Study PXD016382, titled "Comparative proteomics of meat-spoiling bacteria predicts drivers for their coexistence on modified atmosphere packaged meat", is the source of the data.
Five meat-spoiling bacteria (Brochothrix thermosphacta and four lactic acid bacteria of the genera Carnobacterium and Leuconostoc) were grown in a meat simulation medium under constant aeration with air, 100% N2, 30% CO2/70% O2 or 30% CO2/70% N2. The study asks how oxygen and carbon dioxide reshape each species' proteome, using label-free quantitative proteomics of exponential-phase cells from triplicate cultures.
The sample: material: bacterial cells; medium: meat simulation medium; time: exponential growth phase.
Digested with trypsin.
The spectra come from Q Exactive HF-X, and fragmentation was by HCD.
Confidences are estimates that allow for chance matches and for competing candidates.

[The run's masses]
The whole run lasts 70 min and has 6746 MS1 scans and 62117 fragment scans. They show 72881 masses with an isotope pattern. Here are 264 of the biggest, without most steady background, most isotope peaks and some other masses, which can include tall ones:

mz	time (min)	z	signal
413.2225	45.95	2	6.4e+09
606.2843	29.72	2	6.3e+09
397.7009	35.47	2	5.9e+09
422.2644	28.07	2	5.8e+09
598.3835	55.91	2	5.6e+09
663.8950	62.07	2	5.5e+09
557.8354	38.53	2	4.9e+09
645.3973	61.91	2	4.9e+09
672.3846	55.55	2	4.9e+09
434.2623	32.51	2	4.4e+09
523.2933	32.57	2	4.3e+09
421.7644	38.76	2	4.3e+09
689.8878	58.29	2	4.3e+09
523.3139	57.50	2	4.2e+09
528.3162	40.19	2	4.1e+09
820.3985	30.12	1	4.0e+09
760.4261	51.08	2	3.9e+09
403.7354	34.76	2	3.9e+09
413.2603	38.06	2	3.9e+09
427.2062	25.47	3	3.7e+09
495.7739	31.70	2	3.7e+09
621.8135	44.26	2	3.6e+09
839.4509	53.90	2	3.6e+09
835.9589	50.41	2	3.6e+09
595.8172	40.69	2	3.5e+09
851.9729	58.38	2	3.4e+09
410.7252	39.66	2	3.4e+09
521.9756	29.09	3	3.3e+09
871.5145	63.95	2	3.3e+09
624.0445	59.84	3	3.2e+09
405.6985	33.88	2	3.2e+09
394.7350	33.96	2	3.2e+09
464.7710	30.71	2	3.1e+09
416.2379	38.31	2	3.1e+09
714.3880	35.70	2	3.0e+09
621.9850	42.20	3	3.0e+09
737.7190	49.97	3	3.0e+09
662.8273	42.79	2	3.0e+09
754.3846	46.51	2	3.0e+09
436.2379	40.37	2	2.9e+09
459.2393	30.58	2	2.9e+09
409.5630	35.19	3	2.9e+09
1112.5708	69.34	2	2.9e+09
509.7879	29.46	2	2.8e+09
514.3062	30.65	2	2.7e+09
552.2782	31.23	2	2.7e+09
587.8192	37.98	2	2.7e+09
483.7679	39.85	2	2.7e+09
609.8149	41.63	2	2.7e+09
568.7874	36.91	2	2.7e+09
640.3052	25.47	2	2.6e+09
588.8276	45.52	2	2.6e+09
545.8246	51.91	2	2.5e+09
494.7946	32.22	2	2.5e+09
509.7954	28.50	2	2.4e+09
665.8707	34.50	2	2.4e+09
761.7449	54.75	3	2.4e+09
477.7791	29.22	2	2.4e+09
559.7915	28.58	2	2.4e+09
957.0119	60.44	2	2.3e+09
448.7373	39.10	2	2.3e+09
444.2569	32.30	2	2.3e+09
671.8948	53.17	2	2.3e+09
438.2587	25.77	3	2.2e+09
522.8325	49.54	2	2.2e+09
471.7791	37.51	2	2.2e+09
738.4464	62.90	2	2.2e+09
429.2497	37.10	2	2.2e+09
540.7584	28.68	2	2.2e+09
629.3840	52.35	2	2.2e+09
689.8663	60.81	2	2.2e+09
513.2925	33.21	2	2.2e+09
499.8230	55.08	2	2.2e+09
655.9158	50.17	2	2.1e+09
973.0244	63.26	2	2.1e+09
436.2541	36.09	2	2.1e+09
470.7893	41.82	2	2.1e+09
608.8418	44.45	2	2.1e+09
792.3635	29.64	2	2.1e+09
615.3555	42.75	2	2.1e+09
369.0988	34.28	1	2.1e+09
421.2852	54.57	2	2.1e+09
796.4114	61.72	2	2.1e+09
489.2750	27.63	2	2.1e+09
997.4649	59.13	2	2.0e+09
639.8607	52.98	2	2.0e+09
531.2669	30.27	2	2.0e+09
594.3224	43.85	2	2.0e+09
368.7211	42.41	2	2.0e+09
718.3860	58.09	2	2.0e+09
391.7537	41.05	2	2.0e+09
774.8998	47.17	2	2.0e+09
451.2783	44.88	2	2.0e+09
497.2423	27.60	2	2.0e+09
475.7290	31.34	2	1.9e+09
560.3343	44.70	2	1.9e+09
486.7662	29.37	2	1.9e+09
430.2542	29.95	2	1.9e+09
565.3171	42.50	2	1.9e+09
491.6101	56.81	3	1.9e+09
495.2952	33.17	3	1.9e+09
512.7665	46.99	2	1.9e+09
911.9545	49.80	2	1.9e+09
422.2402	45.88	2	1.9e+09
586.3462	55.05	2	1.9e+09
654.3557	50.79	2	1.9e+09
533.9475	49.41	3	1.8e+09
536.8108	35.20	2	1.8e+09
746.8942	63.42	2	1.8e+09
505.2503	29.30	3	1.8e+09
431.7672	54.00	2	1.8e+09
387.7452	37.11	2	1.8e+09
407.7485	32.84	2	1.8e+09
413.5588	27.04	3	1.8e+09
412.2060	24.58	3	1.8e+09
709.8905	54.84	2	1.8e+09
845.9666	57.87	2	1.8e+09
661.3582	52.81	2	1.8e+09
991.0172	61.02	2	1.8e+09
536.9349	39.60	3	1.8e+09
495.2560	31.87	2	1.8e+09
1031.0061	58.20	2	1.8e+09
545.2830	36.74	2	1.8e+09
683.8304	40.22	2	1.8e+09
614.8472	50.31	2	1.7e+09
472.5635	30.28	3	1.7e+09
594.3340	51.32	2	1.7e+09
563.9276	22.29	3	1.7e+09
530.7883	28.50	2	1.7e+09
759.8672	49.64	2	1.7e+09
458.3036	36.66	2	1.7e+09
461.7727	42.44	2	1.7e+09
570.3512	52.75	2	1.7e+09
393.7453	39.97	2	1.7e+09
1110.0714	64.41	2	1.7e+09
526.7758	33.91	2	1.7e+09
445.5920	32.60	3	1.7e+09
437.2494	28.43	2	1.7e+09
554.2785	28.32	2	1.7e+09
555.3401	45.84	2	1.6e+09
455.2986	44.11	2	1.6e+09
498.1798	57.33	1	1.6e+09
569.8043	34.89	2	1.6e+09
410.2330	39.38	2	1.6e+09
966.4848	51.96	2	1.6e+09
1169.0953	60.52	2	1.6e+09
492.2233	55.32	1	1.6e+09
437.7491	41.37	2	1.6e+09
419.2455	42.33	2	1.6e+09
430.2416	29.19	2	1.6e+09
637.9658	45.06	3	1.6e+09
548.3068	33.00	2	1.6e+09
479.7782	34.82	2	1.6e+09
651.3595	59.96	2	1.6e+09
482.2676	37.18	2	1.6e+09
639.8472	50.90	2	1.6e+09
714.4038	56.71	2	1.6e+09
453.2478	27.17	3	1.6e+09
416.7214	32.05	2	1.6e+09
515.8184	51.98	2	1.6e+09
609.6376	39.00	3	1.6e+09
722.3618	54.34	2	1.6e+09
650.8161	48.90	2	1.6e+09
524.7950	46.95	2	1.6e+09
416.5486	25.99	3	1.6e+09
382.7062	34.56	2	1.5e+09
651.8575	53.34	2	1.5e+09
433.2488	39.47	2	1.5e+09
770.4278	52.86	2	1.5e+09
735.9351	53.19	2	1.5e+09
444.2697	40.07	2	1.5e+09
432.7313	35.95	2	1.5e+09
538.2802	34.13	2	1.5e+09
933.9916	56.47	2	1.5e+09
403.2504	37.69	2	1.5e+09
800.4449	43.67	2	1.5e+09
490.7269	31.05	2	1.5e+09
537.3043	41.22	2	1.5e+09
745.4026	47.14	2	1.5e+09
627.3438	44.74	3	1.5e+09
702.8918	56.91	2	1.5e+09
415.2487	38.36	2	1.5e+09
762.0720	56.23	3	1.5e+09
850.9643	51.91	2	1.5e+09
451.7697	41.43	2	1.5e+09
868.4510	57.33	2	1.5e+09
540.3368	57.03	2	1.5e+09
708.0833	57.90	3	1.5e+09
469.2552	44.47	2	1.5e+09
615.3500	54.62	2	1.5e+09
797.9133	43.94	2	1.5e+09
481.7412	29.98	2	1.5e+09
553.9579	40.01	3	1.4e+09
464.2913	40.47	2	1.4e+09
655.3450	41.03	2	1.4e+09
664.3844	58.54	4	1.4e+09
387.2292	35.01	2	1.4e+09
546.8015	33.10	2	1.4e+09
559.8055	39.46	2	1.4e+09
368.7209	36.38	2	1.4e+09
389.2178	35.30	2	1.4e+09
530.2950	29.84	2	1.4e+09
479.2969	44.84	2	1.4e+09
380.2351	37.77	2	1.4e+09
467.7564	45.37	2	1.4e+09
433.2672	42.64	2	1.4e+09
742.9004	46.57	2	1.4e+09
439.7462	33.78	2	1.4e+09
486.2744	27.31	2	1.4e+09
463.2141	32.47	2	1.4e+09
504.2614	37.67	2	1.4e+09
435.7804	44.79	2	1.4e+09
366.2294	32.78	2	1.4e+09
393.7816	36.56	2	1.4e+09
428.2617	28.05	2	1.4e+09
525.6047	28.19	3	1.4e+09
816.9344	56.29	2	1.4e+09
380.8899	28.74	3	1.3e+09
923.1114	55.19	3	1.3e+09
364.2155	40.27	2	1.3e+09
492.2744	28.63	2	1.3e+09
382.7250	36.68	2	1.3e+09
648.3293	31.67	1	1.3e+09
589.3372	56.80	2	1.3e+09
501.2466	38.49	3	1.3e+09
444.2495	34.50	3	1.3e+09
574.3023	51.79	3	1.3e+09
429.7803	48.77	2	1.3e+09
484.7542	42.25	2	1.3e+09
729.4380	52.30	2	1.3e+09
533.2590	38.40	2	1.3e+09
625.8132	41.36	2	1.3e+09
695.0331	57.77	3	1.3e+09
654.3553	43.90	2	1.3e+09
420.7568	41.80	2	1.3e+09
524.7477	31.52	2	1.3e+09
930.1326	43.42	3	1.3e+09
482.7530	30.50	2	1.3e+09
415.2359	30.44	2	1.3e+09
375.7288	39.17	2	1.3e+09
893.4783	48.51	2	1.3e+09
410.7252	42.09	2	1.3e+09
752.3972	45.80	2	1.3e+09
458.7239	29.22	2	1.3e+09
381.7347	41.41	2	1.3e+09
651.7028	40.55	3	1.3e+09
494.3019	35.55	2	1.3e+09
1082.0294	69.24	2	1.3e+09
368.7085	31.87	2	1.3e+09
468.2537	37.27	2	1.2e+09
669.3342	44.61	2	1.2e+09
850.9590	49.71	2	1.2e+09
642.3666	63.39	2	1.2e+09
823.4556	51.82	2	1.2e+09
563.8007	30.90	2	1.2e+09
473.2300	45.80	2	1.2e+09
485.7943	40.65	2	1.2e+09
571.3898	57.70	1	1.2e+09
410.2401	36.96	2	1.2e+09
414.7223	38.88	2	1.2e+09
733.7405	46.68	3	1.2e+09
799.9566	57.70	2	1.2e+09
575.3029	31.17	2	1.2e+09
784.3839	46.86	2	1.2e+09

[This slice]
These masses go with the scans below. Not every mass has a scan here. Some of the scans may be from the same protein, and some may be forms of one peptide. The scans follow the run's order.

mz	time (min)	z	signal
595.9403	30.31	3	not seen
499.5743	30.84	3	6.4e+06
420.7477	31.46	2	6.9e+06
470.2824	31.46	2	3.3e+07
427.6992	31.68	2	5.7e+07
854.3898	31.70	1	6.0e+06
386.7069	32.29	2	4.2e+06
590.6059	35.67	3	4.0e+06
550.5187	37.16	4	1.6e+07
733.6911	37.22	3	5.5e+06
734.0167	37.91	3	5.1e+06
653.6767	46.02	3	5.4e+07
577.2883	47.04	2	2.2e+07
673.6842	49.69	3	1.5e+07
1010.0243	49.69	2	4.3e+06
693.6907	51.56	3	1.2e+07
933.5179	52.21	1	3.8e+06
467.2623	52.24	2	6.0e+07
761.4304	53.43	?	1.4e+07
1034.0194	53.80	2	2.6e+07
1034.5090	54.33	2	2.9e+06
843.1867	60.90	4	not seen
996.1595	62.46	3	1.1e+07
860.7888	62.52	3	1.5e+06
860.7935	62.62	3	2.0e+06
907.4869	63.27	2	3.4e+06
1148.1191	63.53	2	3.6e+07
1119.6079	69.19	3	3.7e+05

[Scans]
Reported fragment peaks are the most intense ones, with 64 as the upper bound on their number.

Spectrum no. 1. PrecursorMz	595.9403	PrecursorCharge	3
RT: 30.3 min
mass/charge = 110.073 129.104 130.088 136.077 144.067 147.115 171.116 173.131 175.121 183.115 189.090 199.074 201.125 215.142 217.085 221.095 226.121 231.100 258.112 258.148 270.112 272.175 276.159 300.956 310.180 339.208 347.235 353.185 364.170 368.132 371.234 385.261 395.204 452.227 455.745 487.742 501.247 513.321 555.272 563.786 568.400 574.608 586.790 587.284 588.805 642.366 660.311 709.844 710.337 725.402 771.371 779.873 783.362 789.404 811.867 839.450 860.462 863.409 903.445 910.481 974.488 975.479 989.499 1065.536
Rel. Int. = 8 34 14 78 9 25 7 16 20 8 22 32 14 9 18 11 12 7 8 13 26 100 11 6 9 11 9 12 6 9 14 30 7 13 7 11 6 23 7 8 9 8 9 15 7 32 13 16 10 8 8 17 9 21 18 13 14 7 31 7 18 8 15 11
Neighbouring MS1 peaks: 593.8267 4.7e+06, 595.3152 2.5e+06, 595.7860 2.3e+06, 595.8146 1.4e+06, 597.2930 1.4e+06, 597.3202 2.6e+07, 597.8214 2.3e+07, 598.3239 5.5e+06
Candidates:
1. YGM[Oxidation]VYIDRDEHDEK (confidence 90%)
From: Glycoside hydrolase family 1 protein (CKN69_05800, A0A2R8A347)
Assigned peaks:
Imm-Y	136.077
y1-H2O	129.104
y1	147.115
y13²⁺	811.867
y13-CH4SO²⁺	779.873
y11²⁺	709.844
y1-NH3	130.088
y10²⁺	660.311
y2-H2O	258.148
b2	221.095
y2	276.159
y12²⁺	783.362
b3	368.132
p-CH4SO³⁺	574.608
Imm-H	110.073

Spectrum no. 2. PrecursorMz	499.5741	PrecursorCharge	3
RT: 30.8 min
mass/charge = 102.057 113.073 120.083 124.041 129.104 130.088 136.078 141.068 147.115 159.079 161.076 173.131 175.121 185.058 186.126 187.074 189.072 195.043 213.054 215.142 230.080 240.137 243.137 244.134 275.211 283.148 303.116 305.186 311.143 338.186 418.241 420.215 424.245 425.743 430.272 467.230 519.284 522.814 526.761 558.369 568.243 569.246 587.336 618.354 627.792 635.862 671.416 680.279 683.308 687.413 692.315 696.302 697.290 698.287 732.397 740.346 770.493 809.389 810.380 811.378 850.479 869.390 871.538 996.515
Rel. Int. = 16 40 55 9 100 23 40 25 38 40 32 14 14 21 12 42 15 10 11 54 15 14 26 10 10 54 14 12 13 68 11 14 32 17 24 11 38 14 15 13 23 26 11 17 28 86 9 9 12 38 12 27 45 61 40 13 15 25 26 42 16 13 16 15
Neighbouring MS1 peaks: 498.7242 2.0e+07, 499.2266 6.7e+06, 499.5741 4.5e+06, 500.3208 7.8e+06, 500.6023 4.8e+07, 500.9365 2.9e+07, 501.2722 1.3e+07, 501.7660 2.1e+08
Candidates:
1. LESDDKINDEYR (confidence 99%)
From: Glycoside hydrolase family 1 protein (CKN69_05800, A0A2R8A347)
Assigned peaks:
y2	338.186
a2	215.142
Imm-Y	136.078
y10²⁺	627.792
y5	696.302
b2	243.137
y6	809.389
Imm-E	102.057
y8²⁺	526.761
y1	175.121
y11²⁺	692.315
y11-H2O²⁺	683.308
y3	467.230

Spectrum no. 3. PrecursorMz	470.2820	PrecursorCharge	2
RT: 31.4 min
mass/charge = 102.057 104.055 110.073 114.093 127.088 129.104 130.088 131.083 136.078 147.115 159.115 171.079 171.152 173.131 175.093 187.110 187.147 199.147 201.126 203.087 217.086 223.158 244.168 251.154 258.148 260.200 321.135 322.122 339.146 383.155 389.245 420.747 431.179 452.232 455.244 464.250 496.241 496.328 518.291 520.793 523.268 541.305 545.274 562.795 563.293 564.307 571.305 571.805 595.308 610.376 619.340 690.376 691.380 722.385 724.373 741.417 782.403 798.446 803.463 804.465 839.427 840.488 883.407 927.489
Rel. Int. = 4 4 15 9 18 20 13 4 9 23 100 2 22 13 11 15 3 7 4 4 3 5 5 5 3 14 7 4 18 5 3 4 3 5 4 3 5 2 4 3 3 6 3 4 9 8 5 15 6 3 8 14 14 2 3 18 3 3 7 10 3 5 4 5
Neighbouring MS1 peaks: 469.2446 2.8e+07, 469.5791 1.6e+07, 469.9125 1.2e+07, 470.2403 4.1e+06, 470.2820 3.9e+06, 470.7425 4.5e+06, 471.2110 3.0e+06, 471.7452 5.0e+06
Candidates:
1. VVMNHLVK (confidence 98%)
From: Glycoside hydrolase family 1 protein (CKN69_05800, A0A2R8A347)
Assigned peaks:
y1	147.115
a2	171.152
y1-H2O	129.104
y6	741.417
Imm-H	110.073
y1-NH3	130.088
b2	199.147
internal MNHL	496.241
y7	840.488
internal MNH	383.155
Imm-M	104.055
y7²⁺	420.747
y5	610.376
y4	496.328

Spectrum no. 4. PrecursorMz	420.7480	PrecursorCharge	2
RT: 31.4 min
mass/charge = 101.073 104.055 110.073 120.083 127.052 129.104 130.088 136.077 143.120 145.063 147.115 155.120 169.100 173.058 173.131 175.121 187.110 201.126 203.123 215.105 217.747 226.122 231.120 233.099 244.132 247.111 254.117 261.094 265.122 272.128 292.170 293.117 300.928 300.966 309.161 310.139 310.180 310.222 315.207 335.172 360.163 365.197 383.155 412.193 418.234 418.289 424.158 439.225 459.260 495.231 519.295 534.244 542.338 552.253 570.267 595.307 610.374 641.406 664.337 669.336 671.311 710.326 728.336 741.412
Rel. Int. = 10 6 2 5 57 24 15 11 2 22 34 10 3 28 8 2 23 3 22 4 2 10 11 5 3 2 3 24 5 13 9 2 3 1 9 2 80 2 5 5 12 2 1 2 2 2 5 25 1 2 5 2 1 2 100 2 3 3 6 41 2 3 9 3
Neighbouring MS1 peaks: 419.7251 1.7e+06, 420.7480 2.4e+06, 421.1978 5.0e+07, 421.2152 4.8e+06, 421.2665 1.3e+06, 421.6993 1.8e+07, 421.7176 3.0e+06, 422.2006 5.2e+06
Candidates:
1. VMNHLVK (confidence 45%)
From: Glycoside hydrolase family 1 protein (CKN69_05800, A0A2R8A347), if the peptide is right
Assigned peaks:
y1	147.115
y1-H2O	129.104
a2	203.123
y1-NH3	130.088
b2	231.120
Imm-M	104.055
b4-NH3²⁺	233.099
y6	741.412
y5	610.374
b5	595.307
Imm-H	110.073

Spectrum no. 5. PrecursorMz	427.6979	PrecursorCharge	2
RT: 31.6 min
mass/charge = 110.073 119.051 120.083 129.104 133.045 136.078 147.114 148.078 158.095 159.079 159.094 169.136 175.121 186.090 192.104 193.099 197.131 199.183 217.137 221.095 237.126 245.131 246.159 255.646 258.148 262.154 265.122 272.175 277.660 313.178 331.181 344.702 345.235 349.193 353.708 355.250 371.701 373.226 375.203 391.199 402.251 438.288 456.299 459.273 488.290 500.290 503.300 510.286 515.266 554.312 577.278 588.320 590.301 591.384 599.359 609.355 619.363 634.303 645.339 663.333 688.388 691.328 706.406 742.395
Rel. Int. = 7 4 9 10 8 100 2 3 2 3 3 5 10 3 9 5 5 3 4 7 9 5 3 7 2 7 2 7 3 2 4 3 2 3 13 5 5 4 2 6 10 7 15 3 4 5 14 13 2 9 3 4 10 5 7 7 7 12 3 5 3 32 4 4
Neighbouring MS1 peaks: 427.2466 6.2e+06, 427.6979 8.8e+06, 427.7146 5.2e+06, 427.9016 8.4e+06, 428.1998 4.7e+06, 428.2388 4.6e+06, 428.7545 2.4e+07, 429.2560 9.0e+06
Candidates:
1. YGGWESR (confidence 99%)
From: Glycoside hydrolase family 1 protein (CKN69_05800, A0A2R8A347)
Assigned peaks:
Imm-Y	136.078
y6	691.328
y5	634.303
y1	175.121
y2	262.154
b2	221.095
y3	391.199
a2	193.099
y4	577.278
Imm-W	159.094
y1-NH3	158.095
Apparently also in the isolation window: RVVTYC[Carbamidomethyl]TGGIR, 3+, precursor 427.90. Ions: b3 355.250, y4 402.251, b4 456.299, y5 503.300, b5 619.363, y6 663.333

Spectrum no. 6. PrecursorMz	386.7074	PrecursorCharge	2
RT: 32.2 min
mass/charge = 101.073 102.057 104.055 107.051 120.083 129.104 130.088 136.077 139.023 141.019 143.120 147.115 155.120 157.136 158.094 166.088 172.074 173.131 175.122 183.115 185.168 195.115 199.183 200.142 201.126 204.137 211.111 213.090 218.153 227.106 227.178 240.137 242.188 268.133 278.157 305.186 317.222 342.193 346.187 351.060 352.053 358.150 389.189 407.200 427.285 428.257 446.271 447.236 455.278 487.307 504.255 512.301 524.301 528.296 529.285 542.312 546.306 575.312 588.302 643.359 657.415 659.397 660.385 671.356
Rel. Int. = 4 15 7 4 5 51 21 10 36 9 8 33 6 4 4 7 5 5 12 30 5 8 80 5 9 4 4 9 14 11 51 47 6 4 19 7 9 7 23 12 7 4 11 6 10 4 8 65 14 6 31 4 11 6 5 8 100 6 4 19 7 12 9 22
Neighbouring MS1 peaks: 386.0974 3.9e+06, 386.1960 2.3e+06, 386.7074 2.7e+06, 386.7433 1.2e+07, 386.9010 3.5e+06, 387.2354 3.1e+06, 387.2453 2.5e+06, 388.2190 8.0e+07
Candidates:
1. TNDPAVR (confidence 85%)
From: Amidohydrolase (RAK27_02395, A0AAW9K251)
Assigned peaks:
y6	671.356
y1	175.122
y1-NH3	158.094

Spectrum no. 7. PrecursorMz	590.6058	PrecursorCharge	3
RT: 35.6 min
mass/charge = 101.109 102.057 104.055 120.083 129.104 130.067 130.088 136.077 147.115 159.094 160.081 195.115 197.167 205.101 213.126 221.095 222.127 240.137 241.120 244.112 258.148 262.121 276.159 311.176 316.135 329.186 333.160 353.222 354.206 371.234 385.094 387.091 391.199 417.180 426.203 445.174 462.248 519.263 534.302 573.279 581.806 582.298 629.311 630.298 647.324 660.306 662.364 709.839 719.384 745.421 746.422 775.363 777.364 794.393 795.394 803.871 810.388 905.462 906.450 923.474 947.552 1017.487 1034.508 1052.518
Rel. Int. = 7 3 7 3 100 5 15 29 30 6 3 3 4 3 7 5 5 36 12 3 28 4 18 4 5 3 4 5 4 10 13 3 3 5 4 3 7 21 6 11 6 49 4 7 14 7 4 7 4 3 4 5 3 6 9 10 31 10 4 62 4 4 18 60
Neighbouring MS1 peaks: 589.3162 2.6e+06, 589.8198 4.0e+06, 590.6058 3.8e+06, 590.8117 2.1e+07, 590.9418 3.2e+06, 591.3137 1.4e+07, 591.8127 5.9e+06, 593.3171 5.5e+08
Compared with scan 1, the neutral mass is about 16.00 Da lighter. Shared peaks include scan 1's b2, y1, y2, y10²⁺ and y11²⁺. Moved by the same mass, divided by the ion's charge: scan 1's y12²⁺ to 775.363, y13²⁺ to 803.871.
Candidates:
1. YGMVYIDRDEHDEK (confidence 90%)
From: Glycoside hydrolase family 1 protein (CKN69_05800, A0A2R8A347)
Assigned peaks:
y1-H2O	129.104
y1	147.115
Imm-Y	136.077
y2-H2O	258.148
y2	276.159
y1-NH3	130.088
y13²⁺	803.871
y11²⁺	709.839
Imm-K	101.109
Imm-M	104.055
y10²⁺	660.306
y12²⁺	775.363
b2	221.095
Imm-E	102.057
Apparently also in the isolation window: KELYQGWEK, 2+, precursor 590.81. Ions: b3 371.234, y4 519.263, b4 534.302, y5 647.324, b5 662.364, b6 719.384, y6 810.388, b7 905.462, y7 923.474, b8 1034.508, y8 1052.518

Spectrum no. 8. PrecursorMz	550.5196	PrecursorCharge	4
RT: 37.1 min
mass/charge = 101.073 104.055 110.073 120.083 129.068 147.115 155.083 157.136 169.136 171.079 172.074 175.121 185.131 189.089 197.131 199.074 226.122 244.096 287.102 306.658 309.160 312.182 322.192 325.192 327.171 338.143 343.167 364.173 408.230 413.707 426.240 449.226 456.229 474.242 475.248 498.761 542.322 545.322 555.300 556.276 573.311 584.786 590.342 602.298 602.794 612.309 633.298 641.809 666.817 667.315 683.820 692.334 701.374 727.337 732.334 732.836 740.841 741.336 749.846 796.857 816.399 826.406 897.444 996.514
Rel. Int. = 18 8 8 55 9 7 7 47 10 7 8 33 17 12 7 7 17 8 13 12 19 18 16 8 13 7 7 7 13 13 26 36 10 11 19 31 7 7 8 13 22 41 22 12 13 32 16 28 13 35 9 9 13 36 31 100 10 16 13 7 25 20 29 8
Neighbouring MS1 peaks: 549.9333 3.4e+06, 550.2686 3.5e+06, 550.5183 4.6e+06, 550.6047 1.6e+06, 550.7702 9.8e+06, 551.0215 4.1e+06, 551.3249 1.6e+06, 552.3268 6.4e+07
Candidates:
1. VPGATFQDTNGDVAVDHYHR (confidence 98%)
From: Glycoside hydrolase family 1 protein (CKN69_05800, A0A2R8A347)
Assigned peaks:
Imm-F	120.083
y10²⁺	584.786
y5	727.337
y7²⁺	449.226
y1	175.121
y4	612.309
y8²⁺	498.761
y7	897.444
y11²⁺	641.809
b5	426.240
b8	816.399
b6	573.311
y6	826.406
y3	475.248
Imm-Q	101.073
y2	312.182
internal PGA	226.122
y11-NH3²⁺	633.298
y13-NH3²⁺	741.336
b5-H2O	408.230
y6²⁺	413.707
y9²⁺	556.276
internal PGAT	327.171
y13²⁺	749.846
internal NGD	287.102
b7	701.374
y4²⁺	306.658
internal PGATFQ	602.298
internal PGATF	474.242
y13-H2O²⁺	740.841
a2	169.136
internal GA	129.068
y12-NH3²⁺	683.820
y12²⁺	692.334
internal QD	244.096
b4	325.192
internal NG	172.074
b6-H2O	555.300
y8	996.514
Imm-H	110.073
b2	197.131
internal PG	155.083
internal GDVA	343.167
y5²⁺	364.173

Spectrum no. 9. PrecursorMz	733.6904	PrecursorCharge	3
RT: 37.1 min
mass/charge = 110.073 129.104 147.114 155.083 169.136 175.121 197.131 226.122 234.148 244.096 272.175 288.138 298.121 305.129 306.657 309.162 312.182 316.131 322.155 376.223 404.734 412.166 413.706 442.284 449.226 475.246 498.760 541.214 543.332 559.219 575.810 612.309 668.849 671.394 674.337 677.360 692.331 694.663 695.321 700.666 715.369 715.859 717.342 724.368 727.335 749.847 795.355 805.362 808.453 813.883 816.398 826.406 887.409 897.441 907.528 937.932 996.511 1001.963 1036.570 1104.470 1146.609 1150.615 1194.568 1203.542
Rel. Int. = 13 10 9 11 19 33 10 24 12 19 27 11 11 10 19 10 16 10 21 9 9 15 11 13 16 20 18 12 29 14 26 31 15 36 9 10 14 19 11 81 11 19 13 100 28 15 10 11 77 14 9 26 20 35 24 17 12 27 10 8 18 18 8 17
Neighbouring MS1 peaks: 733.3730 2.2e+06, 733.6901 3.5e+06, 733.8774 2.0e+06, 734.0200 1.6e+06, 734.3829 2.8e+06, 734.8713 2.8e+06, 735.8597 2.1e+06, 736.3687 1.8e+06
The same neutral mass as scan 8, in a different charge state and at about the same time. Shared peaks include that scan's y6, y6²⁺, y7, y7²⁺, y8, y8²⁺, y12²⁺ and y13²⁺.
Candidates:
1. VPGATFQDTNGDVAVDHYHR (confidence 99%)
From: Glycoside hydrolase family 1 protein (CKN69_05800, A0A2R8A347)
Assigned peaks:
y19³⁺	700.666
y7	897.441
y1	175.121
y4	612.309
y5	727.335
y18²⁺	1001.963
y6	826.406
internal PGA	226.122
y15²⁺	887.409
y3	475.246
y4²⁺	306.657
a2	169.136
y8²⁺	498.760
y16²⁺	937.932
b12	1203.542
y7²⁺	449.226
y2	312.182
y13²⁺	749.847
y14²⁺	813.883
y12²⁺	692.331
Imm-H	110.073
y8	996.511
y14-NH3²⁺	805.362
y6²⁺	413.706
b2	197.131
b8	816.398

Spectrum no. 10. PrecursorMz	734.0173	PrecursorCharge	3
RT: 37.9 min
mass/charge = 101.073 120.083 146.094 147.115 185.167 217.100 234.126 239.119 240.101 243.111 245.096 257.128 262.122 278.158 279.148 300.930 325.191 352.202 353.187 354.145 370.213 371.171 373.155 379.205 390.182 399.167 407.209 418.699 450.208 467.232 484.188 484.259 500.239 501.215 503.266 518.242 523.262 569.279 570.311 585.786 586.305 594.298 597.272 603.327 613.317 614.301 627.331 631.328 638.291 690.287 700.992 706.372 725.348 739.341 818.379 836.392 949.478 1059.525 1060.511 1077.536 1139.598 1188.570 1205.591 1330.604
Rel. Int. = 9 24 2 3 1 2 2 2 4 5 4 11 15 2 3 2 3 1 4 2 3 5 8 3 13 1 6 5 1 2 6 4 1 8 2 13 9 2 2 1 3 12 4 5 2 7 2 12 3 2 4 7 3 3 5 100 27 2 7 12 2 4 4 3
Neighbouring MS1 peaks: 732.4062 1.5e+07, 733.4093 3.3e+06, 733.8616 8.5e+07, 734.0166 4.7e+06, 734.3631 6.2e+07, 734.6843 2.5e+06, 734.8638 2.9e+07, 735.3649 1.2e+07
Candidates: unidentified

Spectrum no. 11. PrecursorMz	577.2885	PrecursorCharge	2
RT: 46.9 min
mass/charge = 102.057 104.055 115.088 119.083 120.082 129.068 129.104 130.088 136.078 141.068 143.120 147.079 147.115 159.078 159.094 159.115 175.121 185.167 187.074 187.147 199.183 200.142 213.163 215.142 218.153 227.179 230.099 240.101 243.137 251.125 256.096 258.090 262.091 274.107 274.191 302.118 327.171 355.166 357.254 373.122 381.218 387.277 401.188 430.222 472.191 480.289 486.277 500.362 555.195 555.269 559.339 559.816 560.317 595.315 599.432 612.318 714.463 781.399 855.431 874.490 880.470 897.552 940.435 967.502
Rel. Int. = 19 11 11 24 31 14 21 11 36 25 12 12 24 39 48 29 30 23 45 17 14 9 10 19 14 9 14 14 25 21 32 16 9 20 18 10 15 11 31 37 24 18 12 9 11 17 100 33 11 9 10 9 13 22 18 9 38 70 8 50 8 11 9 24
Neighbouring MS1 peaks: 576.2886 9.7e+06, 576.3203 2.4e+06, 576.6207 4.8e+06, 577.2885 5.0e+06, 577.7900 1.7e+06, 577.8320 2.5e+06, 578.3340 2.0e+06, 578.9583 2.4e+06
Candidates:
1. GESVWDVYAK (confidence 99%)
From: Glycoside hydrolase family 1 protein (CKN69_05800, A0A2R8A347)
Assigned peaks:
y6	781.399
Imm-W	159.094
b2	187.074
a2	159.078
Imm-Y	136.078
b3-H2O	256.096
y3	381.218
y8	967.502
y1	147.115
y5	595.315
y1-H2O	129.104
b3	274.107
Imm-E	102.057
y4	480.289
y2	218.153
internal VWD	401.188
b4-H2O	355.166
y1-NH3	130.088
y2-H2O	200.142
y7	880.470

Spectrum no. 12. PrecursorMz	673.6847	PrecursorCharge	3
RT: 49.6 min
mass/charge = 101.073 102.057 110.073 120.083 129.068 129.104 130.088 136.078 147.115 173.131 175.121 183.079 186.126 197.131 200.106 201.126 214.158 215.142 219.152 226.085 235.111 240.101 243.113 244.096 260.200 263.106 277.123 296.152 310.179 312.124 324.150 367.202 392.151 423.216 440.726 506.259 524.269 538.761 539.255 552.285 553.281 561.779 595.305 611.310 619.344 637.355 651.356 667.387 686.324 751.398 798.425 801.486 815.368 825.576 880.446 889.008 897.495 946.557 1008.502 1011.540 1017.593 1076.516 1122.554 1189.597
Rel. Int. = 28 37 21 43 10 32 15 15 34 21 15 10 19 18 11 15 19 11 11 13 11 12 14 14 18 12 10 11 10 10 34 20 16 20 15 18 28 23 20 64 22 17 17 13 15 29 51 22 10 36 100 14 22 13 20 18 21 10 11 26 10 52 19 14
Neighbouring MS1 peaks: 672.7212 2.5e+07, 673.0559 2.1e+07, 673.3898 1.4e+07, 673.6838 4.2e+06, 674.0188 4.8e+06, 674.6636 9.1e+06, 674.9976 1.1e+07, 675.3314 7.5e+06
Candidates:
1. HWVTLNEQNVFVGQGYK (confidence 99%)
From: Glycoside hydrolase family 1 protein (CKN69_05800, A0A2R8A347)
Assigned peaks:
y7	798.425
y5	552.285
y6	651.356
Imm-F	120.083
Imm-E	102.057
b6	751.398
y1	147.115
b2	324.150
y1-H2O	129.104
b5	637.355
Imm-Q	101.073
b4	524.269
y9	1011.540
Imm-H	110.073
y8	897.495
internal VT-CO	173.131
b7	880.446
b3	423.216
y3	367.202
b9	1122.554
b4-H2O	506.259
internal TL-H2O	197.131
b9²⁺	561.779
Imm-Y	136.078
b5-H2O	619.344
y1-NH3	130.088
b7²⁺	440.726
internal VT	201.126
internal NE	244.096
internal QN	243.113
b10²⁺	611.310
internal NE-H2O	226.085
b8	1008.502
internal TL	215.142
a2	296.152
y2	310.179

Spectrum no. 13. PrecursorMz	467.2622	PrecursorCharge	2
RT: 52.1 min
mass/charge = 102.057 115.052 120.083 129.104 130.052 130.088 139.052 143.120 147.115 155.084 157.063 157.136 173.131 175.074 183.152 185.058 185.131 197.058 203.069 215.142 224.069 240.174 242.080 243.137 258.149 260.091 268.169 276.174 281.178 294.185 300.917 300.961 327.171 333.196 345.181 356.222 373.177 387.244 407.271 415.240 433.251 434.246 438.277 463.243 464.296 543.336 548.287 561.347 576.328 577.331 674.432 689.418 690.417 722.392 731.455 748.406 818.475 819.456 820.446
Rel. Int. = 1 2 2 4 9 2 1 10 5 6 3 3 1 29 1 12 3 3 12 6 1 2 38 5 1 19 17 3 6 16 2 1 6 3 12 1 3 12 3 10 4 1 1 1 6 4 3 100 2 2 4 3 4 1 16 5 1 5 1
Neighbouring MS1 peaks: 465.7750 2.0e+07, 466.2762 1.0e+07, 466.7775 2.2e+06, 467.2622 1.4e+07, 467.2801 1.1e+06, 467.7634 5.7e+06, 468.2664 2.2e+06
Candidates:
1. DSGIPGLFK (confidence 99%)
From: Glycoside hydrolase family 1 protein (CKN69_05800, A0A2R8A347)
Assigned peaks:
y5	561.347
b3-H2O	242.080
a2	175.074
b3	260.091
internal GIP	268.169
y2	294.185
y7	731.455
b2-H2O	185.058
b2	203.069
a4	345.181
internal PGLF	415.240
internal PG	155.084
y5²⁺	281.178
y4	464.296
y1	147.115
y1-H2O	129.104
y6	674.432
y3	407.271
y2-H2O	276.174
b4	373.177
Imm-F	120.083
y1-NH3	130.088
internal SGI	258.149

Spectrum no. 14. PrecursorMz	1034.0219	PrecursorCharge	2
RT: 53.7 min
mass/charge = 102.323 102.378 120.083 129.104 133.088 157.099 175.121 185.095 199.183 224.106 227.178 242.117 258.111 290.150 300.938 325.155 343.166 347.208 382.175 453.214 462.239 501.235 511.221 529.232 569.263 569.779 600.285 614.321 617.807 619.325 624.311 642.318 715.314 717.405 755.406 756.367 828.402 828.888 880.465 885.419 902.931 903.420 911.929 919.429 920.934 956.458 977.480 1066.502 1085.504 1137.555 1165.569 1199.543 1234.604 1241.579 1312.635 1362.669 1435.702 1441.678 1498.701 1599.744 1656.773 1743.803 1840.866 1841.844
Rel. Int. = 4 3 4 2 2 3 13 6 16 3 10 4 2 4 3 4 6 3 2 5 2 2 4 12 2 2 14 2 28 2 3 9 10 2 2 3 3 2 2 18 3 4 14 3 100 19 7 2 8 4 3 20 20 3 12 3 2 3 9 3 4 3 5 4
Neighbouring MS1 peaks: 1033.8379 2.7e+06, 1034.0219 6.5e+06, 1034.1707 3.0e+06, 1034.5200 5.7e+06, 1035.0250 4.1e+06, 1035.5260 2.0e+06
Candidates:
1. ILPSGTGEINEAGLDFYDR (confidence 99%)
From: Glycoside hydrolase family 1 protein (CKN69_05800, A0A2R8A347)
Assigned peaks:
y17²⁺	920.934
y10	1199.543
y8	956.458
y7	885.419
a2	199.183
y17-H2O²⁺	911.929
y4	600.285
y1	175.121
y11	1312.635
internal PSGTGE	529.232
b2	227.178
y5	715.314
y13	1498.701
y9	1085.504
y18²⁺	977.480
internal PSGT	343.166
internal PS	185.095
y17	1840.866
y3	453.214
y15	1656.773
Imm-F	120.083
y2	290.150
internal PSG	242.117
y6	828.402
y14	1599.744
y16	1743.803
internal PS-CO	157.099
y12	1441.678
internal PSG-H2O	224.106
b8	755.406
y15²⁺	828.888
internal EAG	258.111

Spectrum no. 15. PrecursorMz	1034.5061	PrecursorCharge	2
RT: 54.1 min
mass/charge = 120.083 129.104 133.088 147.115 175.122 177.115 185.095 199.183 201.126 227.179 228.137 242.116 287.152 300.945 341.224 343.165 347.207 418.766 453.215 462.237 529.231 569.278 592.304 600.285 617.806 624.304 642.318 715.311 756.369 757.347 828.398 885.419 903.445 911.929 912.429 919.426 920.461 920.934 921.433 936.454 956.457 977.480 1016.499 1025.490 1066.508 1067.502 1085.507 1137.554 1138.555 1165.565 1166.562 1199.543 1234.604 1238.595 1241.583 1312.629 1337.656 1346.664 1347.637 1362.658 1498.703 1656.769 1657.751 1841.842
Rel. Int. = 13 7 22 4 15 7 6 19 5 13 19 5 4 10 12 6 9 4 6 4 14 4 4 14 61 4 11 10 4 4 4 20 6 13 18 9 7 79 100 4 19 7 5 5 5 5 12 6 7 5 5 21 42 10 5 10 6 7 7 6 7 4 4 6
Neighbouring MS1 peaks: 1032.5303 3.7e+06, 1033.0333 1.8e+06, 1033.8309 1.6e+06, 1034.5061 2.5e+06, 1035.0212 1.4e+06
Candidates:
1. ILPSGTGEINEAGLDFYDR isolated at M+1 (confidence 40%)
From: Glycoside hydrolase family 1 protein (CKN69_05800, A0A2R8A347), if the peptide is right
Assigned peaks:
y17²⁺ iso1	921.433
y17²⁺	920.934
y10	1199.543
y7	885.419
y8	956.457
a2	199.183
y17-NH3²⁺	912.429
y1	175.122
y4	600.285
internal PSGTGE	529.231
Imm-F	120.083
y17-H2O²⁺	911.929
b2	227.179
y9	1085.507
y11	1312.629
y5	715.311
y13	1498.703
y18²⁺	977.480
internal PSGT	343.165
y3	453.215
y9-H2O	1067.502
internal PSG	242.116
y15	1656.769
y6	828.398

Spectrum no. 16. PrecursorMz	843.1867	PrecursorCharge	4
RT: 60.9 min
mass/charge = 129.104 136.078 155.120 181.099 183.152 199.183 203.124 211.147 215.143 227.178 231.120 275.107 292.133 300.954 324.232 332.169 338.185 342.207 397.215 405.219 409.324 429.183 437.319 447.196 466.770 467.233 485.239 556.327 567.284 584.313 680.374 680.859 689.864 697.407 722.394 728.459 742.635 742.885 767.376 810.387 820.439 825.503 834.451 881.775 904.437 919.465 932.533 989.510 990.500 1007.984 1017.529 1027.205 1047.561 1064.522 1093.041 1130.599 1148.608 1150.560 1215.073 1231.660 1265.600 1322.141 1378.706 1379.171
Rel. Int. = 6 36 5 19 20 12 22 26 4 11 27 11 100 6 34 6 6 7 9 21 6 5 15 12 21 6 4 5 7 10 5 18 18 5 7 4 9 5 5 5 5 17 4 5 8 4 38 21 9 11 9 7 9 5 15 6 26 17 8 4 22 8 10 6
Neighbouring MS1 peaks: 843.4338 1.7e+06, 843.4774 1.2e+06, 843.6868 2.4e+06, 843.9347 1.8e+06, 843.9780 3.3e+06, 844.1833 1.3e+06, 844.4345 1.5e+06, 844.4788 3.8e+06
Candidates:
1. YQLPILITENGLGAFDKLESDDKINDEYR (confidence 90%)
From: Glycoside hydrolase family 1 protein (CKN69_05800, A0A2R8A347)
Assigned peaks:
b2	292.133
Imm-Y	136.078
internal LPI	324.232
b3	405.219
y19²⁺	1093.041
internal LPIL	437.319
y17²⁺	1007.984
b2-NH3	275.107
y3	467.233
y2	338.185
y18²⁺	1064.522
b4-NH3	485.239
y7-H2O	919.465

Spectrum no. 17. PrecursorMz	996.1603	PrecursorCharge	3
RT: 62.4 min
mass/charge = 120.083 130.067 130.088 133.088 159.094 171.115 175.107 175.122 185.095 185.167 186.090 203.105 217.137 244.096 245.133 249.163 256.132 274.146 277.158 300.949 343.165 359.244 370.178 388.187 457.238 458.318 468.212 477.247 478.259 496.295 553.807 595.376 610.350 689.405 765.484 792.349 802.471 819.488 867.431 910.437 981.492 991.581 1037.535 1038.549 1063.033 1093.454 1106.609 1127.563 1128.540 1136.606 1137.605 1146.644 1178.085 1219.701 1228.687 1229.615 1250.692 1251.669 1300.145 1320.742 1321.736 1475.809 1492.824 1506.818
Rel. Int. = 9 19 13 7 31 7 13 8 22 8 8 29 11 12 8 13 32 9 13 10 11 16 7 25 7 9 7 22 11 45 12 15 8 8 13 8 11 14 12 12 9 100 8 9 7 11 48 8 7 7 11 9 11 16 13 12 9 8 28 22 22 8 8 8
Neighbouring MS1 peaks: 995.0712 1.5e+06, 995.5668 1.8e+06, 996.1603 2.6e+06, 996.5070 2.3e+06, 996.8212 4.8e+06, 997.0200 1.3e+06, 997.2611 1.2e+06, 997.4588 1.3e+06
Candidates:
1. TTANPFTETTDWDWTIDPEGLHVALR (confidence 99%)
From: Glycoside hydrolase family 1 protein (CKN69_05800, A0A2R8A347)
Assigned peaks:
y9	991.581
y10	1106.609
y9²⁺	496.295
b3-H2O	256.132
Imm-W	159.094
b2	203.105
y22²⁺	1300.145
b4	388.187
y12 iso1	1321.736
y12	1320.742
b2-H2O	185.095
y3	359.244
y11	1219.701
y5	595.376
a2	175.107
y7	765.484
y10²⁺	553.807
internal PF-CO	217.137
y20²⁺	1178.085
b3	274.146
y4	458.318
Imm-F	120.083
y13	1506.818
y19²⁺	1127.563
y11²⁺	610.350
y1	175.122
internal AN	186.090
internal PF	245.133
y18²⁺	1063.033
b5-NH3	468.212
b4-H2O	370.178
internal GL	171.115

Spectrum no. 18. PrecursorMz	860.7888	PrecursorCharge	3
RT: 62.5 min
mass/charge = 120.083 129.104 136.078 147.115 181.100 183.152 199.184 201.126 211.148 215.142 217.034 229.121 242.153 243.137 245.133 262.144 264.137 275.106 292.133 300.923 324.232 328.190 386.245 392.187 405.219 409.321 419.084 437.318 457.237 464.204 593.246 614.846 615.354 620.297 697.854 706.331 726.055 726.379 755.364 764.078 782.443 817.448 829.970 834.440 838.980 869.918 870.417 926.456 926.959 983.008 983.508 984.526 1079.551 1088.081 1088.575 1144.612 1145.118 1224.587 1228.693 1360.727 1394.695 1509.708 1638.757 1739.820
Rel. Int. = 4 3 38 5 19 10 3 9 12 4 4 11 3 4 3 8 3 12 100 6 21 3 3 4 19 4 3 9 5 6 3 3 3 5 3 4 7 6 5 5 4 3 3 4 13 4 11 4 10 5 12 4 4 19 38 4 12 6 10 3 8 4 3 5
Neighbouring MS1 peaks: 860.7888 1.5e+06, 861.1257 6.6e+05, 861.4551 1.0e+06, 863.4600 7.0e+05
Candidates:
1. YQLPILITEN[Deamidated]GLGAFDKLESDDK (confidence 99%)
From: Glycoside hydrolase family 1 protein (CKN69_05800, A0A2R8A347)
Assigned peaks:
b2	292.133
Imm-Y	136.078
y20²⁺	1088.575
internal LPI	324.232
b3	405.219
b2-NH3	275.106
internal LP	211.148
y18²⁺	983.508
y21²⁺	1145.118
y16²⁺	870.417
y17²⁺	926.959
internal LP-CO	183.152
internal LPIL	437.318
y13	1394.695
y2	262.144
y11	1224.587
y4	464.204
y1	147.115
y16	1739.820
y14²⁺	755.364
y14	1509.708
y20-H2O²⁺	1079.551
y7	834.440
Imm-F	120.083
y6	706.331
internal IT	215.142
internal LE	243.137
y5	593.246
y1-H2O	129.104
a2	264.137
b5	615.354
y13²⁺	697.854
internal QL	242.153
y15	1638.757

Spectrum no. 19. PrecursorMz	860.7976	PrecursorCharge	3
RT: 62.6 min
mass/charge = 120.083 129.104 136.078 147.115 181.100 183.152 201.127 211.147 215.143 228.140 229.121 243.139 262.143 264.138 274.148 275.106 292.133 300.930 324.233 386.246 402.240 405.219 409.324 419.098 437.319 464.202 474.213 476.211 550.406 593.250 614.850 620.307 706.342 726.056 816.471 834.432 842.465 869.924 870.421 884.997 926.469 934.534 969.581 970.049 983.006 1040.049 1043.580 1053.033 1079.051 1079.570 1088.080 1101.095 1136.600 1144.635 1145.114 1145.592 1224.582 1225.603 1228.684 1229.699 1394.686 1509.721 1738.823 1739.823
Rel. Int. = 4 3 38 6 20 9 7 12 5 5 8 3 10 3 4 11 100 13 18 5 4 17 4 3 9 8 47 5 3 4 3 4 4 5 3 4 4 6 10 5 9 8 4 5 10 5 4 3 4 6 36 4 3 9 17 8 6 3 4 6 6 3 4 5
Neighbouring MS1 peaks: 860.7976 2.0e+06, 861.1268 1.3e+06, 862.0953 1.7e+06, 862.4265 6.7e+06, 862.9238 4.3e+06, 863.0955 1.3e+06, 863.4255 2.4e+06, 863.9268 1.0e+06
Candidates:
1. YQLPILITENGLGAFDKLESDDK isolated at M+1 (confidence 98%)
From: Glycoside hydrolase family 1 protein (CKN69_05800, A0A2R8A347)
Assigned peaks:
b2	292.133
Imm-Y	136.078
y20²⁺	1088.080
internal LPI	324.233
b3	405.219
internal LP	211.147
b2-NH3	275.106
y18²⁺	983.006
y16²⁺ iso1	870.421
y2	262.143
y21²⁺	1144.635
internal LPIL	437.319
internal LP-CO	183.152
y17²⁺	926.469
y4	464.202
y20-NH3²⁺	1079.570
y1	147.115
y16²⁺	869.924
y11	1224.582
y13	1394.686
y16 iso1	1739.823
internal IT	215.143
y6	706.342
y7	834.432
Imm-F	120.083
y5	593.250
y16	1738.823
internal LE	243.139
y1-H2O	129.104
a2	264.138

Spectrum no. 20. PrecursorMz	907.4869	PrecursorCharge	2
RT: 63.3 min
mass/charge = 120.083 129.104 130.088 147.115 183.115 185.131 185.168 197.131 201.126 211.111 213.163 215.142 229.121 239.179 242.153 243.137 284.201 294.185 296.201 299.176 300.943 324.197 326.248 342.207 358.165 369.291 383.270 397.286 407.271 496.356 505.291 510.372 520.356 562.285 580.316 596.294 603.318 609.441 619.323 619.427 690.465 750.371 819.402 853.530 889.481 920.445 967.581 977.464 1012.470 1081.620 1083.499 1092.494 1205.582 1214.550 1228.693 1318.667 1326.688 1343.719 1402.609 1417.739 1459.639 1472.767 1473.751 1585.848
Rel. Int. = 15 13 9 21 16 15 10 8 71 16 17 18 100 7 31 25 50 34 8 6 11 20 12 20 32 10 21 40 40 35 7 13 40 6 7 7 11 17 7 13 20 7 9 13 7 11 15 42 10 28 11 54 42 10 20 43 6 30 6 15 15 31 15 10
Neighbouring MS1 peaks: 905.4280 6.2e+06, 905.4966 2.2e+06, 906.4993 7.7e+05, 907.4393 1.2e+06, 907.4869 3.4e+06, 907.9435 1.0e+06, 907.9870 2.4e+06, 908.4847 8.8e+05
Candidates:
1. EVIEDFNNYAVILFK (confidence 99%)
From: Glycoside hydrolase family 1 protein (CKN69_05800, A0A2R8A347)
Assigned peaks:
b2	229.121
a2	201.126
y3	407.271
y4	520.356
y2	294.185
internal IED	358.165
y12	1472.767
y11	1343.719
y9	1081.620
internal IE	243.137
y1	147.115
y10	1228.693
y6	690.465
b3-H2O	324.197
b3	342.207
internal IE-CO	215.142
internal VI	213.163
b2-H2O	211.111
y8	967.581
Imm-F	120.083
y5	619.427
y7	853.530
y1-H2O	129.104
internal VIL	326.248
internal VI-CO	185.168
y13	1585.848
y1-NH3	130.088
y11-NH3	1326.688
Apparently also in the isolation window: IAVLVLLDGTTDEEVAR, 2+, precursor 907.51. Ions: b2 185.131, b3 284.201, b4 397.286, b5 496.356, y5 603.318, b6 609.441, y8 920.445, y9 977.464, y10 1092.494, y11 1205.582, y12 1318.667, y13 1417.739

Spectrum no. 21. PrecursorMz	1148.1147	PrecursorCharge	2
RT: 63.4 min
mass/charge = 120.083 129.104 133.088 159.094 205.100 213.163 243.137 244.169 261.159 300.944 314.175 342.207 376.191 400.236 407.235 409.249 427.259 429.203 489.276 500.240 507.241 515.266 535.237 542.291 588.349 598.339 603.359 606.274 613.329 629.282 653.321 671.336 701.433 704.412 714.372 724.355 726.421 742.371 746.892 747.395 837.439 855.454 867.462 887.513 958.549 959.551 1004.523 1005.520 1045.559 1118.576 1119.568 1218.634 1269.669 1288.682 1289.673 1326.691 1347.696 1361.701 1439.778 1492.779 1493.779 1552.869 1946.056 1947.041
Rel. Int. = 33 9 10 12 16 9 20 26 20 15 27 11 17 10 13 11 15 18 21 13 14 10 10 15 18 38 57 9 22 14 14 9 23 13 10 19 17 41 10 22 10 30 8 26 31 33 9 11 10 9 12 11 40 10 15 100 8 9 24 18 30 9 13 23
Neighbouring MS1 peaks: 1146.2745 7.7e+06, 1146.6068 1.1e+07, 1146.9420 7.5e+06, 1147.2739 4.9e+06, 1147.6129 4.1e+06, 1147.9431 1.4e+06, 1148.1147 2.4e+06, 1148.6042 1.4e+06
Candidates:
1. ELAIEDALIGPSFAYTPVYPK isolated at M+1 (confidence 99%)
From: Glycoside hydrolase family 1 protein (CKN69_05800, A0A2R8A347)
Assigned peaks:
y12	1326.691
y5	603.359
b7	742.371
y11	1269.669
Imm-F	120.083
b8	855.454
b3	314.175
y2	244.169
y13	1439.778
y4-NH3	489.276
b2	243.137
b7-H2O	724.355
internal AIED	429.203
b4	427.259
b6-H2O	653.321
y3	407.235
y6	704.412
b4-H2O	409.249
b8-H2O	837.439
a7	714.372
y1-H2O	129.104
b6	671.336
y14	1552.869

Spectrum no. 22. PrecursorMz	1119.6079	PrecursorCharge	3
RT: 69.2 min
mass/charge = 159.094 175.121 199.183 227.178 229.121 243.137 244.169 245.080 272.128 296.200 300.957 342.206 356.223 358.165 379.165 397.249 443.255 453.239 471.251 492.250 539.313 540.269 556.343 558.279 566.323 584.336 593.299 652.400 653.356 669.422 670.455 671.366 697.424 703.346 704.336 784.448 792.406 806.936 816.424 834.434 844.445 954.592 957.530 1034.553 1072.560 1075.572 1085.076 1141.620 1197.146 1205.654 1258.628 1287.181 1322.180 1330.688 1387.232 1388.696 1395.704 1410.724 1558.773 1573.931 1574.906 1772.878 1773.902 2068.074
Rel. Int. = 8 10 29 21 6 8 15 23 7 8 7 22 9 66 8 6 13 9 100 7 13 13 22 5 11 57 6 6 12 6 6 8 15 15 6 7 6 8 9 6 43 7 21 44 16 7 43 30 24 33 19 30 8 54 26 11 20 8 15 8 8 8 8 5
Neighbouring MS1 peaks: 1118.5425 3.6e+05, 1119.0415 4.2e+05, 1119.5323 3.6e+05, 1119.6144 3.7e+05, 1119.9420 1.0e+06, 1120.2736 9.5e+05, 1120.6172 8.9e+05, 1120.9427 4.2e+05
Candidates:
1. LIDELLSYQITPVVTLYHWDIPQALMER (confidence 99%)
From: Glycoside hydrolase family 1 protein (CKN69_05800, A0A2R8A347)
Assigned peaks:
b4	471.251
internal IDE	358.165
b5	584.336
y22²⁺	1330.688
y17²⁺	1034.553
y7	844.445
y18²⁺	1085.076
y20²⁺	1205.654
y21²⁺	1287.181
y19²⁺	1141.620
a2	199.183
y23²⁺	1387.232
y20-NH3²⁺	1197.146
internal DE	245.080
a5	556.343
b3	342.206
b2	227.178
y8	957.530
y11	1395.704
y10	1258.628
y9	1072.560
b6	697.424
y12	1558.773
a4	443.255
b5-H2O	566.323
y1	175.121
b4-H2O	453.239
internal ELL	356.223
internal EL	243.137
internal SYQ	379.165
internal PVV	296.200
y22-NH3²⁺	1322.180
Imm-W	159.094
y14	1772.878
internal LSYQ	492.250
b9	1075.572
b7	784.448
internal ID	229.121
a6	669.422
internal TPVV	397.249
y17	2068.074

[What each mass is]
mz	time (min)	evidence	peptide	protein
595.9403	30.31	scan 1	YGM[Oxidation]VYIDRDEHDEK	Glycoside hydrolase family 1 protein (A0A2R8A347)
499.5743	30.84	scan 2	LESDDKINDEYR	Glycoside hydrolase family 1 protein (A0A2R8A347)
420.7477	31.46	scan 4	VMNHLVK (only a guess)	Glycoside hydrolase family 1 protein (A0A2R8A347), if the peptide is right
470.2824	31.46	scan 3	VVMNHLVK	Glycoside hydrolase family 1 protein (A0A2R8A347)
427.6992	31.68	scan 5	YGGWESR	Glycoside hydrolase family 1 protein (A0A2R8A347)
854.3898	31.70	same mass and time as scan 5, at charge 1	YGGWESR	Glycoside hydrolase family 1 protein (A0A2R8A347)
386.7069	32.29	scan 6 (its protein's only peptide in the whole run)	TNDPAVR	Amidohydrolase (A0AAW9K251) (rests on one peptide)
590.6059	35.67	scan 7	YGMVYIDRDEHDEK	Glycoside hydrolase family 1 protein (A0A2R8A347)
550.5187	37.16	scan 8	VPGATFQDTNGDVAVDHYHR	Glycoside hydrolase family 1 protein (A0A2R8A347)
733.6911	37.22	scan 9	VPGATFQDTNGDVAVDHYHR	Glycoside hydrolase family 1 protein (A0A2R8A347)
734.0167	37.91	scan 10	unknown	-
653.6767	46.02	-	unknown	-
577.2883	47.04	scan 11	GESVWDVYAK	Glycoside hydrolase family 1 protein (A0A2R8A347)
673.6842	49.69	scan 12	HWVTLNEQNVFVGQGYK	Glycoside hydrolase family 1 protein (A0A2R8A347)
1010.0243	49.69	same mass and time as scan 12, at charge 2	HWVTLNEQNVFVGQGYK	Glycoside hydrolase family 1 protein (A0A2R8A347)
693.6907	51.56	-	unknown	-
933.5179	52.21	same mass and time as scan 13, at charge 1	DSGIPGLFK	Glycoside hydrolase family 1 protein (A0A2R8A347)
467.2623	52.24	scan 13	DSGIPGLFK	Glycoside hydrolase family 1 protein (A0A2R8A347)
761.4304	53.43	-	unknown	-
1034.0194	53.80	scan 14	ILPSGTGEINEAGLDFYDR	Glycoside hydrolase family 1 protein (A0A2R8A347)
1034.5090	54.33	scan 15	ILPSGTGEINEAGLDFYDR isolated at M+1 (only a guess)	Glycoside hydrolase family 1 protein (A0A2R8A347), if the peptide is right
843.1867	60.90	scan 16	YQLPILITENGLGAFDKLESDDKINDEYR	Glycoside hydrolase family 1 protein (A0A2R8A347)
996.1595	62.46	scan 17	TTANPFTETTDWDWTIDPEGLHVALR	Glycoside hydrolase family 1 protein (A0A2R8A347)
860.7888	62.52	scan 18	YQLPILITEN[Deamidated]GLGAFDKLESDDK	Glycoside hydrolase family 1 protein (A0A2R8A347)
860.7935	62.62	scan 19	YQLPILITENGLGAFDKLESDDK isolated at M+1	Glycoside hydrolase family 1 protein (A0A2R8A347)
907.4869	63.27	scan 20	EVIEDFNNYAVILFK	Glycoside hydrolase family 1 protein (A0A2R8A347)
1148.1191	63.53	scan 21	ELAIEDALIGPSFAYTPVYPK isolated at M+1	Glycoside hydrolase family 1 protein (A0A2R8A347)
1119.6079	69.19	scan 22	LIDELLSYQITPVVTLYHWDIPQALMER	Glycoside hydrolase family 1 protein (A0A2R8A347)

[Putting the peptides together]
- Scans 1, 2, 3, 5, 7, 8, 9, 11, 12, 13, 14, 16, 17, 18, 19, 20, 21 and 22: 15 peptides of Glycoside hydrolase family 1 protein (CKN69_05800, A0A2R8A347). These scans cover residues 34-63, 88-156, 164-180, 214-234, 267-274, 332-366, 372-400 and 443-456 of its 481 residues. Scans 4 and 15 may belong here too.